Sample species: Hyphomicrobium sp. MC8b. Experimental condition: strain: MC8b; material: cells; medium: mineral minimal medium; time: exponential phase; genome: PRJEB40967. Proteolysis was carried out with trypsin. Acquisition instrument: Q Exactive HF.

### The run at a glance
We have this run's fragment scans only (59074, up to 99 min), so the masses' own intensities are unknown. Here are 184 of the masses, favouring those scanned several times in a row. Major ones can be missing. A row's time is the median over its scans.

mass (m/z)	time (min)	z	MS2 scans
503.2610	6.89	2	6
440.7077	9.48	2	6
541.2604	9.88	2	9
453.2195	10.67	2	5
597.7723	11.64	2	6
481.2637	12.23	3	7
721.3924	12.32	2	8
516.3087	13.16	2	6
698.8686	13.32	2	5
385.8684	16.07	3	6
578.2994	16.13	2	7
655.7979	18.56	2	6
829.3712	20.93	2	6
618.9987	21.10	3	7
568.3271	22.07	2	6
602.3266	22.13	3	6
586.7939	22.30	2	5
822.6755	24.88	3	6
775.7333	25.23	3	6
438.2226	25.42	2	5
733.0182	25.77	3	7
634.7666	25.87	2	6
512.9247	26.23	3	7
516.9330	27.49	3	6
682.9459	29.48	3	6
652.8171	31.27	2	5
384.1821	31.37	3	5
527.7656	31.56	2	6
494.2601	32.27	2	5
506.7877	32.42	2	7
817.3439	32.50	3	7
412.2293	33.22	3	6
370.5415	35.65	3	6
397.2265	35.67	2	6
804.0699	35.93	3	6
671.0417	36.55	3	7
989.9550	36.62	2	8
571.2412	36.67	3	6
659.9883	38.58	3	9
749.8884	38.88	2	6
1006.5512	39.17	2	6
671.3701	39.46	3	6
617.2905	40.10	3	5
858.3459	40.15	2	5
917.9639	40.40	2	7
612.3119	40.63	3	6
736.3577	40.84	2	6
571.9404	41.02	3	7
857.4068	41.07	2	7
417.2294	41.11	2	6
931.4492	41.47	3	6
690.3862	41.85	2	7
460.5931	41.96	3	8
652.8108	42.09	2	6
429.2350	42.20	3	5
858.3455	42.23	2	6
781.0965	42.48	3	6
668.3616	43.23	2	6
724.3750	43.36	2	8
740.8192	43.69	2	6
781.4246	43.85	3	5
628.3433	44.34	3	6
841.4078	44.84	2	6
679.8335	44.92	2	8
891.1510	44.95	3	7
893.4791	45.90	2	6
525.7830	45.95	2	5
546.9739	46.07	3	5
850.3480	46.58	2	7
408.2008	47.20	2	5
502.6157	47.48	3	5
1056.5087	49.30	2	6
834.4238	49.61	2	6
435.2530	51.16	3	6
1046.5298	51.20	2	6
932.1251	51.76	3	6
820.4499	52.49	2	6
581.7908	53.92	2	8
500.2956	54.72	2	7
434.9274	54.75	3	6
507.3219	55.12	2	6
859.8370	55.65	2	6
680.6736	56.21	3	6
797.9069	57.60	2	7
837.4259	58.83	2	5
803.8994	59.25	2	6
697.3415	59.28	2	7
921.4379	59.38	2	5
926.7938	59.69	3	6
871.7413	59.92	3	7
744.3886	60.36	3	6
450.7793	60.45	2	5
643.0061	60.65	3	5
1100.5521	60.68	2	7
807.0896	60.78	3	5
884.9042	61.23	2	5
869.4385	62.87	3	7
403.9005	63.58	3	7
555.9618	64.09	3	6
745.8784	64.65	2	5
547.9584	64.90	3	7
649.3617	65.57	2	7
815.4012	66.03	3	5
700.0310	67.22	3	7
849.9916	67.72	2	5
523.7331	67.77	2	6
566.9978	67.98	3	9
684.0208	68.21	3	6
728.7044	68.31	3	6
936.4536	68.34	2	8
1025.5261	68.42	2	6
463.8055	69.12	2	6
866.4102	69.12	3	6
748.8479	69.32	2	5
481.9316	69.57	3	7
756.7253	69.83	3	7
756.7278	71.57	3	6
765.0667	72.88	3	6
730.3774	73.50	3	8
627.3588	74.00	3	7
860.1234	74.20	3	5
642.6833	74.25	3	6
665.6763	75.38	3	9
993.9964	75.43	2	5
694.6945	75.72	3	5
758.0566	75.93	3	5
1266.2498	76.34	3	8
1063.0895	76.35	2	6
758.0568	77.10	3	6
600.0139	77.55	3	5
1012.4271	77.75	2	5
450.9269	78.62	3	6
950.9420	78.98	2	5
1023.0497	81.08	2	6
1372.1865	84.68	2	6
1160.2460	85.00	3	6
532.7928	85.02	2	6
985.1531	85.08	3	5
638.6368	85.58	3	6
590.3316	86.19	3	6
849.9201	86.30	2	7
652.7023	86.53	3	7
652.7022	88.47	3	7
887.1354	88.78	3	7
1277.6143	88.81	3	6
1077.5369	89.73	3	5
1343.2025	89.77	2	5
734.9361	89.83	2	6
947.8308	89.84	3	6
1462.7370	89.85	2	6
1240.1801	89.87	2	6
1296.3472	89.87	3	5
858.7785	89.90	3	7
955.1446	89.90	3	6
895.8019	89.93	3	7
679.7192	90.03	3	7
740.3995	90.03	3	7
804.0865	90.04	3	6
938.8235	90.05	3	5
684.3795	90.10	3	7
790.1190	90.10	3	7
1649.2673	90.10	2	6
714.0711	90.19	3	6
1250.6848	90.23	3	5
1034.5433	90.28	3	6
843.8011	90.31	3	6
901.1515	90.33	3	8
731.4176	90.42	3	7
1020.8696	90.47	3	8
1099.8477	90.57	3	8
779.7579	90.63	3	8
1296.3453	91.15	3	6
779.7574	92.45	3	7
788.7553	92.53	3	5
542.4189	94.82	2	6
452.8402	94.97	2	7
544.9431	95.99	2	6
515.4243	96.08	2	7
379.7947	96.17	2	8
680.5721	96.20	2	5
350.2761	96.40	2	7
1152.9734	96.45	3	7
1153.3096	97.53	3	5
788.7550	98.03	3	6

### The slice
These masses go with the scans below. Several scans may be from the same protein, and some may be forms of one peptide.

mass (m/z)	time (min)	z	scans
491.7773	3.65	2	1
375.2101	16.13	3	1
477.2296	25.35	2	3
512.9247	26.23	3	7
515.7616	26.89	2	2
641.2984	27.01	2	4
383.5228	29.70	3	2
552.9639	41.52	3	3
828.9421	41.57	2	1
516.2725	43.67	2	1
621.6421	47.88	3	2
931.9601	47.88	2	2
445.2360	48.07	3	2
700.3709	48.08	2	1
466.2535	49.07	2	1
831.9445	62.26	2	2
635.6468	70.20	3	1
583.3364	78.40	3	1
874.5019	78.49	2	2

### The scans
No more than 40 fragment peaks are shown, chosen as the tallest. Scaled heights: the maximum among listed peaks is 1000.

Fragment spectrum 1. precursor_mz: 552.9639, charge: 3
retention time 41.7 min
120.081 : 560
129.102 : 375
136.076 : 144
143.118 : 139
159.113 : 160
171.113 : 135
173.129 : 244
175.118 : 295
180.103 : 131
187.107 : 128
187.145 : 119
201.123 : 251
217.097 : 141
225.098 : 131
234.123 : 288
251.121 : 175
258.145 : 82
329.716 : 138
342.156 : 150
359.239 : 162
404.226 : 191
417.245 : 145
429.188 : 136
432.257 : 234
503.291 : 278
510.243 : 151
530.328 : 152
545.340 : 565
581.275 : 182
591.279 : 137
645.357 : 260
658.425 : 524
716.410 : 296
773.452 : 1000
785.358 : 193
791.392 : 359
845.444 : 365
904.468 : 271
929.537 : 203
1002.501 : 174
Putative peptide: FGHSVAEGVDLIREK (firm, 99%)
Matched peaks: y6 773.452, y4 545.340, imm(F) 120.081, y5 658.425, y1-H2O 129.102, y3 432.257, y8 929.537, b8 785.358, int SV-CO 159.113, b5-H2O 510.243, b3 342.156, int VA-CO 143.118, y5++ 329.716, b4 429.188, int VA 171.113, int HS 225.098, int SV 187.107, y2-H2O 258.145

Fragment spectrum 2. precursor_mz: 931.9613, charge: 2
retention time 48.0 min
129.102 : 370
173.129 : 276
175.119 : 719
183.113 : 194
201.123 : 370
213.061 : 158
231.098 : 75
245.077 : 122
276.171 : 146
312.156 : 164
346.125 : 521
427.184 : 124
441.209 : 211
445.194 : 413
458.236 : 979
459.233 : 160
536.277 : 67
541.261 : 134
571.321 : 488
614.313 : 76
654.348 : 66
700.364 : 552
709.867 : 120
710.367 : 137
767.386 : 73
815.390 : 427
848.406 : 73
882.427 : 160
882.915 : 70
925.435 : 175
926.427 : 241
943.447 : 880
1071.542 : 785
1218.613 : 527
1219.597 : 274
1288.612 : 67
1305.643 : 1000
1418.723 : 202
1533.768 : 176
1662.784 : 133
Putative peptide: VTEDLSFKQDELPADR (firm, 99%)
Matched peaks: y11 1305.643, y4 458.236, y8 943.447, y9 1071.542, y1 175.119, y6 700.364, y10 1218.613, int TED 346.125, y5 571.321, y7 815.390, b4 445.194, b2 201.123, a2 173.129, y8-NH3 926.427, y4-NH3 441.209, y12 1418.723, b2-H2O 183.113, y13 1533.768, y8-H2O 925.435, b3-H2O 312.156, y15++ 882.427, int FK 276.171, y12++ isotope 710.367, y14 1662.784, b4-H2O 427.184, int ED 245.077, y12++ 709.867, int TE 231.098, y13++ 767.386, y9++ 536.277, y11-NH3 1288.612

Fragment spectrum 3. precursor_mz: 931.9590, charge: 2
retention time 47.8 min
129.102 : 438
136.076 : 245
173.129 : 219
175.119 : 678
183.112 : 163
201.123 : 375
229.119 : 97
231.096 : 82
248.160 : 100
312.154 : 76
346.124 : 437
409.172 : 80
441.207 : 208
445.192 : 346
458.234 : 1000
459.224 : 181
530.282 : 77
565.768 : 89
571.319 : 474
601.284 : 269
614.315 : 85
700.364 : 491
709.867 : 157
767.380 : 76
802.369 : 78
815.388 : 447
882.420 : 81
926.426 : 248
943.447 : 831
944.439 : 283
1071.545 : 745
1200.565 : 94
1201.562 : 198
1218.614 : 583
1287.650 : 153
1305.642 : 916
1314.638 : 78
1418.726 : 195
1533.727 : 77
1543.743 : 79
The same precursor as scan 2 and at about the same time. The peaks in common include that scan's y8, y9, y10, y11, y12, y12++, y13++ and y15++.
Putative peptide: VTEDLSFKQDELPADR (firm, 99%)
Matched peaks: y4 458.234, y11 1305.642, y8 943.447, y9 1071.545, y1 175.119, y10 1218.614, y6 700.364, y5 571.319, y7 815.388, int TED 346.124, b2 201.123, b4 445.192, y8-NH3 926.426, a2 173.129, y4-NH3 441.207, y12 1418.726, b2-H2O 183.112, y12++ 709.867, int DL 229.119, int TE 231.096, y15++ 882.420, b3-H2O 312.154, y13++ 767.380

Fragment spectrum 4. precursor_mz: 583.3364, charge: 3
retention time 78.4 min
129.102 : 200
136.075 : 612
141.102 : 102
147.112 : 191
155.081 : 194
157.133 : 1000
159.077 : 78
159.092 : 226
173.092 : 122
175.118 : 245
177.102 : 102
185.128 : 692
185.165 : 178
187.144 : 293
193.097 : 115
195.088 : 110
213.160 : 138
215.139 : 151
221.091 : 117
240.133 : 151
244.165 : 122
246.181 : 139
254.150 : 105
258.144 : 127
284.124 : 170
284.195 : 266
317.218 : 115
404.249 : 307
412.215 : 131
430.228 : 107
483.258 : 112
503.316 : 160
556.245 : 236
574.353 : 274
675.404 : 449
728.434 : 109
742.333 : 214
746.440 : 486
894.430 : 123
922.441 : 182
Putative peptide: AIVLTGYGNIATAVSAVK (firm, 99%)
Matched peaks: a2 157.133, b2 185.128, imm(Y) 136.075, y8 746.440, y7 675.404, y4 404.249, int LT-CO 187.144, y6 574.353, b3 284.195, y1-H2O 129.102, int AT-H2O 155.081, y1 147.112, int IV-CO 185.165, y5 503.316, int AVS-H2O 240.133, int LT 215.139, y2 246.181, int IV 213.160, int AVS 258.144, int AT 173.092, int GY 221.091, y3 317.218, int GY-CO 193.097, y8-H2O 728.434, int TG 159.077

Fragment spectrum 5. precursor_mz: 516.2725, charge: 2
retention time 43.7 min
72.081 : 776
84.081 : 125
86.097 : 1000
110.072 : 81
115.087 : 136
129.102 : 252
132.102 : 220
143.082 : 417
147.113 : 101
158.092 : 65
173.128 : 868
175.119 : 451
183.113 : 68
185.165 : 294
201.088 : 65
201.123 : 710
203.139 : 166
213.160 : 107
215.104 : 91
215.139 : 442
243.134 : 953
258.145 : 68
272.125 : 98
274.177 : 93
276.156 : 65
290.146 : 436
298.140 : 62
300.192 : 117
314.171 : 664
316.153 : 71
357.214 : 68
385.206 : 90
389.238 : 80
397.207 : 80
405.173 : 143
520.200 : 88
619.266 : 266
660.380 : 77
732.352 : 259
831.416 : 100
Putative peptide: SLVIVDDDR (firm, 99%)
Matched peaks: imm(L/I) 86.097, a2 173.128, imm(V) 72.081, b2 201.123, y1 175.119, y2 290.146, int LV-CO 185.165, y5 619.266, y6 732.352, y3 405.173, b3 300.192, int LV 213.160, y7 831.416, int VD 215.104, y4 520.200, b2-H2O 183.113, y1-NH3 158.092

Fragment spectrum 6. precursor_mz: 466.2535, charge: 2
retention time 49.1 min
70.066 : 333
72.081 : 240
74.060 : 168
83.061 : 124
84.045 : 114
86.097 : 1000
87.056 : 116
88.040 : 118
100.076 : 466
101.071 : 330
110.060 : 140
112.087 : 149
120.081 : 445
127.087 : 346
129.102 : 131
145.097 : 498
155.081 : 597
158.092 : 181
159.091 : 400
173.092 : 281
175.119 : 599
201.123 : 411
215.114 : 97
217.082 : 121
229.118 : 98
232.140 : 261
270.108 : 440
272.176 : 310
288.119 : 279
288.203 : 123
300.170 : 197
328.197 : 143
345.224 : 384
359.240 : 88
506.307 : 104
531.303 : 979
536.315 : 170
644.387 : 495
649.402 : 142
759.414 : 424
Putative peptide: ATDIWIGR (firm, 99%)
Matched peaks: imm(L/I) 86.097, y4 531.303, y1 175.119, b2-H2O 155.081, a2 145.097, y5 644.387, b3-H2O 270.108, y6 759.414, int DI-CO 201.123, imm(W) 159.091, y3 345.224, int IW-CO 272.176, b2 173.092, b3 288.119, y2 232.140, int IW 300.170, y1-NH3 158.092, imm(T) 74.060, imm(R-NH3) 112.087, y3-NH3 328.197, int TD 217.082, imm(D) 88.040, int DI 229.118, y2-NH3 215.114

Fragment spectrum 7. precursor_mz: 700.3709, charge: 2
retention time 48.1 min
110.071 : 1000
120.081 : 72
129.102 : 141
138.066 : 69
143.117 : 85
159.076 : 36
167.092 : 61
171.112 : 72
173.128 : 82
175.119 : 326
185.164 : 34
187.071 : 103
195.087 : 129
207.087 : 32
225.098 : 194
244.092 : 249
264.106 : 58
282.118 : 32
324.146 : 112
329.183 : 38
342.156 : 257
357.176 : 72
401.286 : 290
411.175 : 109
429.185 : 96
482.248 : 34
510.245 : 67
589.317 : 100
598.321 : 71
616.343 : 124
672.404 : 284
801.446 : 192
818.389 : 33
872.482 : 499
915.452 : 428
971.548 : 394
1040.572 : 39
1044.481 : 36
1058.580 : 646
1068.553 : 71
Relative to scan 1, the neutral mass is about 257.14 Da lighter. Shared peaks include scan 1's b3 and b4. Moved by the same mass: scan 1's y3 to 175.119 (y1 here), y5 to 401.286 (y3 here), y8 to 672.404 (y6 here).
Putative peptide: FGHSVAEGVDLIR (firm, 99%)
Matched peaks: imm(H) 110.071, y10 1058.580, y8 872.482, y9 971.548, y1 175.119, y3 401.286, y6 672.404, b3 342.156, int HS 225.098, y7 801.446, int GH 195.087, b3-H2O 324.146, b4-H2O 411.175, int EG 187.071, y11-H2O++ 589.317, b4 429.185, int VA-CO 143.117, imm(F) 120.081, int VAEG 357.176, int VA 171.112, y11++ 598.321, b5-H2O 510.245, int GH-CO 167.092, int GHS-H2O 264.106, y10-H2O 1040.572, int EG-CO 159.076, int HS-H2O 207.087, int GHS 282.118

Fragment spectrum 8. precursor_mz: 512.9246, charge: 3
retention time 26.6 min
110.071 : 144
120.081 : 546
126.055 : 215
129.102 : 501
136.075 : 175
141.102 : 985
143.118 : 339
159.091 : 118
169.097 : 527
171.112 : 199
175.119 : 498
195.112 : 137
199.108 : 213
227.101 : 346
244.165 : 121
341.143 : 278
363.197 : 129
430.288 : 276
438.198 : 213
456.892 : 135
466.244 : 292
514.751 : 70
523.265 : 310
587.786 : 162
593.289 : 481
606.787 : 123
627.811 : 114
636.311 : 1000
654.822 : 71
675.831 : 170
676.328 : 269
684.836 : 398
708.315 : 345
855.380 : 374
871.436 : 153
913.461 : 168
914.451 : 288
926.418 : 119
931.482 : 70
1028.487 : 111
Putative peptide: APPPENPMSADRVR (firm, 99%)
Matched peaks: y11++ 636.311, a2 141.102, b2 169.097, y1 175.119, y12++ 684.836, int PE 227.101, y9++ 523.265, y8++ 466.244, y8-NH3 914.451, int PEN 341.143, y3 430.288, y12-NH3++ 676.328, int PPEN 438.198, int PE-CO 199.108, y12-H2O++ 675.831, y8-H2O 913.461, y10++ 587.786, int PP 195.112, y12+++ 456.892, b4 363.197, y9-NH3 1028.487, y9-NH3++ 514.751, y8 931.482

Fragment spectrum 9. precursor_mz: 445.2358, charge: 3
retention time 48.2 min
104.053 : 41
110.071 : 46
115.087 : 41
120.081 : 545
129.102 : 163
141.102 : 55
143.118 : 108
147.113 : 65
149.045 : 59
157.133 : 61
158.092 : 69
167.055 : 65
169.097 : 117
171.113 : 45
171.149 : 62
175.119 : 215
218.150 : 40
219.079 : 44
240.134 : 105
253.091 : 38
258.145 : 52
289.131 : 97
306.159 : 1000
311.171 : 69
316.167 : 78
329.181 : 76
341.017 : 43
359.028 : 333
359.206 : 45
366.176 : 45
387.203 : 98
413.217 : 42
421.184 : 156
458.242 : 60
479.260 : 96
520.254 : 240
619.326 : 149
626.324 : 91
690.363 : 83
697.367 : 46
Putative peptide: EKAPAFAVVDMR (firm, 99%)
Matched peaks: y2 306.159, imm(F) 120.081, y4 520.254, y1 175.119, y3 421.184, y5 619.326, int AP 169.097, int AV-CO 143.118, b2-H2O 240.134, int APAF 387.203, y2-NH3 289.131, b5-H2O 479.260, b6-H2O 626.324, y6 690.363, int PAF 316.167, b3 329.181, y1-NH3 158.092, b3-H2O 311.171, int AP-CO 141.102, b2 258.145, b7-H2O 697.367, int AV 171.113, imm(M) 104.053

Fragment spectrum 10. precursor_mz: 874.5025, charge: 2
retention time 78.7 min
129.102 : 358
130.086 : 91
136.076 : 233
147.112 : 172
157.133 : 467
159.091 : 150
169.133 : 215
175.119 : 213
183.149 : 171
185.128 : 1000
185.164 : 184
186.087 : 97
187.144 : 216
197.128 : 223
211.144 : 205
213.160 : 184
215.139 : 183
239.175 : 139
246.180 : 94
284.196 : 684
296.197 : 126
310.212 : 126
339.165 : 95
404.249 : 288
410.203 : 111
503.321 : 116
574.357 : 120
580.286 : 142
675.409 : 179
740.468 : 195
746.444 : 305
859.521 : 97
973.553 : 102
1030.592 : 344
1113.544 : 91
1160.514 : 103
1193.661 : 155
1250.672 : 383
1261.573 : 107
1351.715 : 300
The same neutral mass as scan 4, at another charge and at about the same time. Recurring here: that scan's b3, y1, y2, y4, y5, y6, y7 and y8.
Putative peptide: AIVLTGYGNIATAVSAVK (firm, 99%)
Matched peaks: b2 185.128, b3 284.196, a2 157.133, y13 1250.672, y1-H2O 129.102, y11 1030.592, y8 746.444, y14 1351.715, y4 404.249, imm(Y) 136.076, int LT-H2O 197.128, int LT-CO 187.144, int IV-CO 185.164, int IV 213.160, int LT 215.139, y7 675.409, y1 147.112, y12 1193.661, y6 574.357, y5 503.321, y10 973.553, y9 859.521, y2 246.180, y1-NH3 130.086

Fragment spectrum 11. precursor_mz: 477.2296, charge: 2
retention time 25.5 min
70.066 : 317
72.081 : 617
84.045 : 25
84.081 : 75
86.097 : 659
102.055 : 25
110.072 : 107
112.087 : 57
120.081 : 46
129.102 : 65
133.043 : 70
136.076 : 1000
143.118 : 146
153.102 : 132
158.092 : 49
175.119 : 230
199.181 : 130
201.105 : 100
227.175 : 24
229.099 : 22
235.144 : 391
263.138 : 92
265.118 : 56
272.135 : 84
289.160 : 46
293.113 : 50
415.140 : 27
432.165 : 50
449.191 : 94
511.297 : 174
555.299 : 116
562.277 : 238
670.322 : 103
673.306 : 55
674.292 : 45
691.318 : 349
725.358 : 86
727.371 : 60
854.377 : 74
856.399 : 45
Putative peptide: VYELC(cam)NR (firm, 99%)
Matched peaks: imm(Y) 136.076, imm(L/I) 86.097, imm(V) 72.081, a2 235.144, y5 691.318, y4 562.277, y1 175.119, y3 449.191, b2 263.138, y2-NH3 272.135, y6 854.377, imm(C(cam)) 133.043, imm(R-NH3) 112.087, int YE-CO 265.118, y5-H2O 673.306, int YE 293.113, y3-NH3 432.165, y1-NH3 158.092, y2 289.160, y5-NH3 674.292, imm(E-H2O) 84.045, imm(E) 102.055

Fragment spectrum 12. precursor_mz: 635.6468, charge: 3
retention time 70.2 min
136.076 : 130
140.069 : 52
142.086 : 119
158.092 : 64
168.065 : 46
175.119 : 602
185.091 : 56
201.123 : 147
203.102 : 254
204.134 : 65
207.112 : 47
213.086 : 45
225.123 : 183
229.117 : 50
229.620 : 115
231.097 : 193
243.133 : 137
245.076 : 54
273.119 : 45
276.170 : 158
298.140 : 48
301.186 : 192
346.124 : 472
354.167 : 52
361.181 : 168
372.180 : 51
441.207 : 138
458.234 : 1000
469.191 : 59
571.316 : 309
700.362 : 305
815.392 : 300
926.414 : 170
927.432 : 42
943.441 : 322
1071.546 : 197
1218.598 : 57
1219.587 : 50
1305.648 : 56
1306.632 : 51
Against scan 2, the neutral mass is about 42.01 Da heavier. The peaks in common include that scan's y4, y5, y6, y7, y8, y9, y10 and y11. Moved by the same mass: that scan's b2 to 243.133.
Putative peptide: (ac)-VTEDLSFKQDELPADR (firm, 99%)
Matched peaks: y4 458.234, y1 175.119, int TED 346.124, y8 943.441, y5 571.316, y6 700.362, y7 815.392, int TE-CO 203.102, y9 1071.546, int TE 231.097, b2-H2O 225.123, y8-NH3 926.414, y3 361.181, int FK 276.170, int LS 201.123, y4-NH3 441.207, b2 243.133, b1 142.086, y4++ 229.620, y1-NH3 158.092, b4-H2O 469.191, y10 1218.598, y11 1305.648, int ED 245.076, b3-H2O 354.167, b3 372.180, int DL 229.117, y2-NH3 273.119, int TE-H2O 213.086

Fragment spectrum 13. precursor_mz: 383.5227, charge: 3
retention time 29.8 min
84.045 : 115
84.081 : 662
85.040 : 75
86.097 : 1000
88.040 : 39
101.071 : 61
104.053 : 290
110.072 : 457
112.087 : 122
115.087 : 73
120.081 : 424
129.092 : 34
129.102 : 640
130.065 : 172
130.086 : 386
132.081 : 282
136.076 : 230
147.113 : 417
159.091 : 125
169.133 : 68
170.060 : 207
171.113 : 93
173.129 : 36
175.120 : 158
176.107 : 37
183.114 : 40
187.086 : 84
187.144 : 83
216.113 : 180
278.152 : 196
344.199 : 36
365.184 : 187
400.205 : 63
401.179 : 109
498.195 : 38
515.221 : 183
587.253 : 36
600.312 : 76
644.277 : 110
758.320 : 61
Putative peptide: GWREDNIMK (good, 90%)
Matched peaks: imm(L/I) 86.097, imm(K-NH3) 84.081, y1-H2O 129.102, y1 147.113, y1-NH3 130.086, imm(M) 104.053, y2 278.152, int REDN 515.221, a2 216.113, imm(W) 159.091, imm(R-NH3) 112.087, imm(E-H2O) 84.045, b5 644.277, int RED 401.179, b3 400.205, b6 758.320, imm(D) 88.040, int WRED 587.253

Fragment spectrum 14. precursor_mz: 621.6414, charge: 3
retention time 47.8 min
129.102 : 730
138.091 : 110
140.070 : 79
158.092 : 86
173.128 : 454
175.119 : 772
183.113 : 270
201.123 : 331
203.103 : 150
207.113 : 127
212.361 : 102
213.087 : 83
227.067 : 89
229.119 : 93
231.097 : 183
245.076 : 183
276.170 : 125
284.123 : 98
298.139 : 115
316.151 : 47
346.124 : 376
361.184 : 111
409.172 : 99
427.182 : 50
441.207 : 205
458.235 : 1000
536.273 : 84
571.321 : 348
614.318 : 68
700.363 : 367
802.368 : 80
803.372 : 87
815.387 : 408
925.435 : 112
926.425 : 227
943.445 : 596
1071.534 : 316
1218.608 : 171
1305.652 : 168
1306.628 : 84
Same neutral mass as scan 3, in a different charge state and at about the same time. Shared peaks include scan 3's y4, y5, y6, y7, y8, y9, y10 and y11.
Putative peptide: VTEDLSFKQDELPADR (firm, 98%)
Matched peaks: y4 458.235, y1 175.119, y8 943.445, a2 173.128, y7 815.387, int TED 346.124, y6 700.363, y5 571.321, b2 201.123, y9 1071.534, b2-H2O 183.113, y8-NH3 926.425, y4-NH3 441.207, int TE 231.097, int ED 245.076, y10 1218.608, y11 1305.652, int TE-CO 203.103, int FK 276.170, int DLS-H2O 298.139, y8-H2O 925.435, y3 361.184, int PAD 284.123, int DL 229.119, int ED-H2O 227.067, y1-NH3 158.092, y9++ 536.273, int TE-H2O 213.087, b4-H2O 427.182, int DLS 316.151

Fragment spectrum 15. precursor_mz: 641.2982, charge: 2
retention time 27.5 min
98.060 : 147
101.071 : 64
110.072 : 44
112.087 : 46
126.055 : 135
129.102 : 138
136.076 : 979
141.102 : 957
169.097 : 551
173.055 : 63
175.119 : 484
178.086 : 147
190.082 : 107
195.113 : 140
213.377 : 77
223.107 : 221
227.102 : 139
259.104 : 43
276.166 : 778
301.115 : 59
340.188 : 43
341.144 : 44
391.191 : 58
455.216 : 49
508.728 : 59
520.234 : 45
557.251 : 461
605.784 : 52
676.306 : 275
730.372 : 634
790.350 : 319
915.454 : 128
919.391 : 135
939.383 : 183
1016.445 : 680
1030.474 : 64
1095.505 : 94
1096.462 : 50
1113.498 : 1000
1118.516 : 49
Against scan 8, this peptide measures about 255.17 Da lighter. The peaks in common include scan 8's b2 and y1. Shifted by that mass, divided by the ion's charge: that scan's y8 to 676.306 (y6 here), y11++ to 508.728 (y9++ here), y12++ to 557.251 (y10++ here).
Putative peptide: APPPENPMSADR (firm, 99%)
Matched peaks: y10 1113.498, a2 141.102, y9 1016.445, b2 169.097, y1 175.119, y10++ 557.251, y7 790.350, y6 676.306, int PP 195.113, int PE 227.102, y8 919.391, y9++ 508.728, y11++ 605.784, y10-NH3 1096.462, imm(R-NH3) 112.087, int PEN 341.144

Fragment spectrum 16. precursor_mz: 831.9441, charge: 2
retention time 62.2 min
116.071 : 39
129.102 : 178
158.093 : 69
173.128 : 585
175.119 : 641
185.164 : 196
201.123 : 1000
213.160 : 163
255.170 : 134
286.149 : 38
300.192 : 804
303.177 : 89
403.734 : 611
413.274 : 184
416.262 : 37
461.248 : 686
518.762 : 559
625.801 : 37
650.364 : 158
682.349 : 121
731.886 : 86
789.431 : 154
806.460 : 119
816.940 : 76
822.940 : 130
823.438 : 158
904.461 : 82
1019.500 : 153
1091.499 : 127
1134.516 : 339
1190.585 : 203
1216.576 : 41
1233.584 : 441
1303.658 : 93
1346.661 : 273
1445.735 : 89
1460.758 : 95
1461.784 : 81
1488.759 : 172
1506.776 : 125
Compared with scan 5, this peptide measures about 631.34 Da heavier. Recurring here: scan 5's b2, b3 and y1.
Putative peptide: SLVIVDDDRSFLQR (firm, 99%)
Matched peaks: b2 201.123, b3 300.192, y7++ 461.248, y1 175.119, a2 173.128, y8++ 518.762, y10-NH3 1233.584, y9-NH3 1134.516, y11-NH3 1346.661, int LV-CO 185.164, b4 413.274, b13 1488.759, int LV 213.160, y5 650.364, parent-NH3++ 823.438, y6-NH3 789.431, y8-NH3 1019.500, parent-H2O++ 822.940, y11++ 682.349, y6 806.460, y12-NH3 1445.735, y2 303.177, y12++ 731.886, y7-NH3 904.461, y1-NH3 158.093, y2-NH3 286.149, y3 416.262

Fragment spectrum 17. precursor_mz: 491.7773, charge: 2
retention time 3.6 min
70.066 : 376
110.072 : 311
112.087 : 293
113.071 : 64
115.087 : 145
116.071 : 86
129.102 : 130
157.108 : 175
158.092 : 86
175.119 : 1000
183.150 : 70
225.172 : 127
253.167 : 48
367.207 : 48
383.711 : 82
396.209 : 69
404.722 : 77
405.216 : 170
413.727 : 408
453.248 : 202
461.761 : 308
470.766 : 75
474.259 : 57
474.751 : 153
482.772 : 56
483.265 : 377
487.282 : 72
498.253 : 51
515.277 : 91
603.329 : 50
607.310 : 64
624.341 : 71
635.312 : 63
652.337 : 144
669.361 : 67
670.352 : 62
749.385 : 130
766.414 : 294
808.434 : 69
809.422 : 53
Putative peptide: RLNMHRR (good, 95%)
Matched peaks: y1 175.119, y6++ 413.727, parent-NH3++ 483.265, imm(H) 110.072, imm(R-NH3) 112.087, y1-H2O 157.108, y6-NH3++ 405.216, b5 652.337, b4 515.277, y1-NH3 158.092, b6++ 404.722, a4 487.282, a5 624.341, b6-NH3++ 396.209, b6 808.434, b5-NH3 635.312, parent-H2O++ 482.772, y6-NH3 809.422, b4-NH3 498.253, b2-NH3 253.167, b3-NH3 367.207

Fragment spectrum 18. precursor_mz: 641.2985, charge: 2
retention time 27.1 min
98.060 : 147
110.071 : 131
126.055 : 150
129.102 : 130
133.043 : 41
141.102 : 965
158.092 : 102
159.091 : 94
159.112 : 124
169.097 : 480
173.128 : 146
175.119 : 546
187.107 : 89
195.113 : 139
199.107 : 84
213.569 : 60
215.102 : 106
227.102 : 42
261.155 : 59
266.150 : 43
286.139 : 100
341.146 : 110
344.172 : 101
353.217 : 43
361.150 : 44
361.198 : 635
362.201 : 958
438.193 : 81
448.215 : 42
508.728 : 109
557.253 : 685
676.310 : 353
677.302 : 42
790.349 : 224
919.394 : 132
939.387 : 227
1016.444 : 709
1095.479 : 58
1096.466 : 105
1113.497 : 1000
Same precursor as scan 15 and at about the same time. The peaks in common include scan 15's y1, y6, y7, y8, y9, y9++, y10 and y10++.
Putative peptide: APPPENPMSADR (firm, 99%)
Matched peaks: y10 1113.497, a2 141.102, y9 1016.444, y10++ 557.253, y1 175.119, b2 169.097, y6 676.310, y7 790.349, int PP 195.113, y8 919.394, int PEN 341.146, y9++ 508.728, y10-NH3 1096.466, y1-NH3 158.092, int PE-CO 199.107, y10-H2O 1095.479, b3 266.150, int PE 227.102, y4 448.215

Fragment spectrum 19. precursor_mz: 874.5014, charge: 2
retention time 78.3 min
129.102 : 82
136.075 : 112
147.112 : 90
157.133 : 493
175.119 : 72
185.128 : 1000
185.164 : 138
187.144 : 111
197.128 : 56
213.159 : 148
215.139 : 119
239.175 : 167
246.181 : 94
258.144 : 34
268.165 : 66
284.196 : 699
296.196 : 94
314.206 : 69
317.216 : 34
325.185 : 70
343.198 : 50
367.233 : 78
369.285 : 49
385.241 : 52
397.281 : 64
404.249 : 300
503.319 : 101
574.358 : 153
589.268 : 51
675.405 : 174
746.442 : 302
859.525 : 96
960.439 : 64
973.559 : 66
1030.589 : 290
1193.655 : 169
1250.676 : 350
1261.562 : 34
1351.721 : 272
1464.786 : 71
The same neutral mass as scan 4, in a different charge state and at about the same time. The peaks in common include scan 4's y1, y2, y3, y4, y5, y6, y7 and y8.
Putative peptide: AIVLTGYGNIATAVSAVK (firm, 99%)
Matched peaks: b2 185.128, b3 284.196, a2 157.133, y13 1250.676, y8 746.442, y4 404.249, y11 1030.589, y14 1351.721, y7 675.405, y12 1193.655, y6 574.358, int IV 213.159, int IV-CO 185.164, int LT 215.139, imm(Y) 136.075, int LT-CO 187.144, y5 503.319, y9 859.525, y2 246.181, int VLT-H2O 296.196, y1 147.112, y1-H2O 129.102, y15 1464.786, int VLT 314.206, y10 973.559, b4 397.281, int LT-H2O 197.128, int ATAV 343.198, a4 369.285, y3 317.216, int AVS 258.144

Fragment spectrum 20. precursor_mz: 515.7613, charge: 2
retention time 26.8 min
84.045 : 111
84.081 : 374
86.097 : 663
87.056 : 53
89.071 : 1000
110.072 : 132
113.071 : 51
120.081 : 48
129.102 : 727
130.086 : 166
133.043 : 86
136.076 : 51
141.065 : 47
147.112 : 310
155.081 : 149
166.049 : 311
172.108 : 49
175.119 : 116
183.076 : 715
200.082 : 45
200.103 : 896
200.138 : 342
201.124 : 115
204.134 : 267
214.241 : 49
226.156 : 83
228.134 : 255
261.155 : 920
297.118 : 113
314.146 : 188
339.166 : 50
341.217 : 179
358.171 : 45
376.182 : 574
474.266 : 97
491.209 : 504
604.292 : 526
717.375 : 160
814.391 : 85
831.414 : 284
Putative peptide: AQNLLDDGGK (firm, 99%)
Matched peaks: y3 261.155, b2 200.103, y1-H2O 129.102, b2-NH3 183.076, imm(L/I) 86.097, y4 376.182, y6 604.292, y5 491.209, imm(K-NH3) 84.081, int NL-CO 200.138, y1 147.112, y8 831.414, y2 204.134, int NL 228.134, b3 314.146, int NLL 341.217, y1-NH3 130.086, y7 717.375, b3-NH3 297.118, imm(Q-NH3) 84.045, y8-NH3 814.391, imm(N) 87.056, a2 172.108, y4-H2O 358.171

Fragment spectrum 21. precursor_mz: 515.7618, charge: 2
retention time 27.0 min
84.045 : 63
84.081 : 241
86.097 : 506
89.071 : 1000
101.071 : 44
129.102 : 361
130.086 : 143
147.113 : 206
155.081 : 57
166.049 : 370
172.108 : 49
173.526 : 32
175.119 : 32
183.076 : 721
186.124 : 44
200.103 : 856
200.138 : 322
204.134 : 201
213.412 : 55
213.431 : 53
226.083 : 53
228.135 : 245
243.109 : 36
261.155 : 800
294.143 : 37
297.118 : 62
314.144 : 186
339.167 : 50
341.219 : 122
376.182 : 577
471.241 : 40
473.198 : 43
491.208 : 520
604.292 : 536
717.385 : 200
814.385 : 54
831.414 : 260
Same precursor as scan 20 and at about the same time. Shared peaks include that scan's b3, y1, y2, y3, y4, y5, y6 and y8.
Putative peptide: AQNLLDDGGK (firm, 99%)
Matched peaks: b2 200.103, y3 261.155, b2-NH3 183.076, y4 376.182, y6 604.292, y5 491.208, imm(L/I) 86.097, y1-H2O 129.102, int NL-CO 200.138, y8 831.414, int NL 228.135, imm(K-NH3) 84.081, y1 147.113, y2 204.134, b3 314.144, y1-NH3 130.086, int NLL 341.219, imm(Q-NH3) 84.045, b3-NH3 297.118, y8-NH3 814.385, a2 172.108, imm(Q) 101.071, y2-H2O 186.124, y5-H2O 473.198, y9-H2O++ 471.241, int QN 243.109

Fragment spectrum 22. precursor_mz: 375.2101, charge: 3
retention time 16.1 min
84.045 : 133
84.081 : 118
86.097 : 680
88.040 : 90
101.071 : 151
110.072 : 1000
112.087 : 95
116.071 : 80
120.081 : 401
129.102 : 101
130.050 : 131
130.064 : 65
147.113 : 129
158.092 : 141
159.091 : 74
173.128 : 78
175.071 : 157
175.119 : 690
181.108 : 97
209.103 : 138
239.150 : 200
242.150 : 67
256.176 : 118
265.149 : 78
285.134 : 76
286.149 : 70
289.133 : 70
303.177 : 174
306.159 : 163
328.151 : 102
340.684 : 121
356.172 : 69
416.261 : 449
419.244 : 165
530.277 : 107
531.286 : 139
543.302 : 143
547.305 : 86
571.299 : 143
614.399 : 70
Putative peptide: VRWEHIQR (firm, 99%)
Matched peaks: imm(H) 110.072, y1 175.119, imm(L/I) 86.097, y3 416.261, b2-NH3++ 120.081, b2-NH3 239.150, y2 303.177, imm(Q) 101.071, b4 571.299, a4 543.302, y1-NH3 158.092, imm(E-H2O) 84.045, b2 256.176, imm(R-NH3) 112.087, imm(W) 159.091, int IQ 242.150

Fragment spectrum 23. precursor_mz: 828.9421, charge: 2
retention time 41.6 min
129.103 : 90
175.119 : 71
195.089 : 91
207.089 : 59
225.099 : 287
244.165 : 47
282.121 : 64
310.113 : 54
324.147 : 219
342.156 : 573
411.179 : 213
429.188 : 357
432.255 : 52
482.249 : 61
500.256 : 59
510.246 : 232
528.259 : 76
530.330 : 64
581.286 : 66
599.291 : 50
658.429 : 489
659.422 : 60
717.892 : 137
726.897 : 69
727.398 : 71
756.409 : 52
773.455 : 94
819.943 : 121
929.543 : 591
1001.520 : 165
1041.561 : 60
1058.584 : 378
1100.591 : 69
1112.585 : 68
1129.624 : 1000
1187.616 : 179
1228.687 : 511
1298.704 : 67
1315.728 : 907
The same neutral mass as scan 1, in a different charge state and at about the same time. The peaks in common include that scan's b3, b4, y3, y5, y6 and y8.
Putative peptide: FGHSVAEGVDLIREK (firm, 99%)
Matched peaks: y10 1129.624, y12 1315.728, y8 929.543, b3 342.156, y11 1228.687, y5 658.429, y9 1058.584, b4 429.188, int HS 225.099, b5-H2O 510.246, b3-H2O 324.147, b4-H2O 411.179, y13-H2O++ 717.892, parent-H2O++ 819.943, y6 773.455, int GH 195.089, y1-H2O 129.103, b5 528.259, y13++ isotope 727.398, y13++ 726.897, y10-NH3 1112.585, y12-NH3 1298.704, b6-H2O 581.286, int GHS 282.121, y9-NH3 1041.561, int HS-H2O 207.089, y3 432.255, b6 599.291

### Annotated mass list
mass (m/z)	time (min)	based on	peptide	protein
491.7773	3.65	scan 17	RLNMHRR	Two-component system, response regulator RegA (A0A1I7MTG7)
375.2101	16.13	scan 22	VRWEHIQR	Two-component system, response regulator RegA (A0A1I7MTG7)
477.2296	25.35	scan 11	VYELC(cam)NR	Two-component system, response regulator RegA (A0A1I7MTG7)
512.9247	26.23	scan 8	APPPENPMSADRVR	Two-component system, response regulator RegA (A0A1I7MTG7)
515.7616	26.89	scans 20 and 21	AQNLLDDGGK	Glucose sorbosone dehydrogenase (N0B407)
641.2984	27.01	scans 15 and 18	APPPENPMSADR	Two-component system, response regulator RegA (A0A1I7MTG7)
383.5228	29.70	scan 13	GWREDNIMK	Polysaccharide lyase (A0A1I7ND48)
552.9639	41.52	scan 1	FGHSVAEGVDLIREK	Two-component system, response regulator RegA (A0A1I7MTG7)
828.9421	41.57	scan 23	FGHSVAEGVDLIREK	Two-component system, response regulator RegA (A0A1I7MTG7)
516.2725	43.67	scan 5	SLVIVDDDR	Two-component system, response regulator RegA (A0A1I7MTG7)
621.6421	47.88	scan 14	VTEDLSFKQDELPADR	Two-component system, response regulator RegA (A0A1I7MTG7)
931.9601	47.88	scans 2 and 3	VTEDLSFKQDELPADR	Two-component system, response regulator RegA (A0A1I7MTG7)
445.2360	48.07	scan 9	EKAPAFAVVDMR	Two-component system, response regulator RegA (A0A1I7MTG7)
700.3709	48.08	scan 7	FGHSVAEGVDLIR	Two-component system, response regulator RegA (A0A1I7MTG7)
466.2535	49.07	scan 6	ATDIWIGR	Polysaccharide lyase (A0A1I7ND48)
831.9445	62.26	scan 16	SLVIVDDDRSFLQR	Two-component system, response regulator RegA (A0A1I7MTG7)
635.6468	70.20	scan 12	(ac)-VTEDLSFKQDELPADR	Two-component system, response regulator RegA (A0A1I7MTG7)
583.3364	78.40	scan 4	AIVLTGYGNIATAVSAVK	Two-component system, response regulator RegA (A0A1I7MTG7)
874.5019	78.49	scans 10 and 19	AIVLTGYGNIATAVSAVK	Two-component system, response regulator RegA (A0A1I7MTG7)

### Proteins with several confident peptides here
- Scans 1, 2, 3, 4, 5, 7, 8, 9, 10, 11, 12, 14, 15, 16, 17, 18, 19, 22 and 23: 12 peptides of Two-component system, response regulator RegA (SAMN04488557_0031, A0A1I7MTG7, Hyphomicrobium facile). These scans cover residues 2-31, 45-69, 91-108, 136-162 and 170-176 of its 188 residues.
- Scans 6 and 13: 2 peptides of Polysaccharide lyase (SAMN04488557_1643, A0A1I7ND48, Hyphomicrobium facile). These scans cover residues 275-283 and 289-296 of its 337 residues.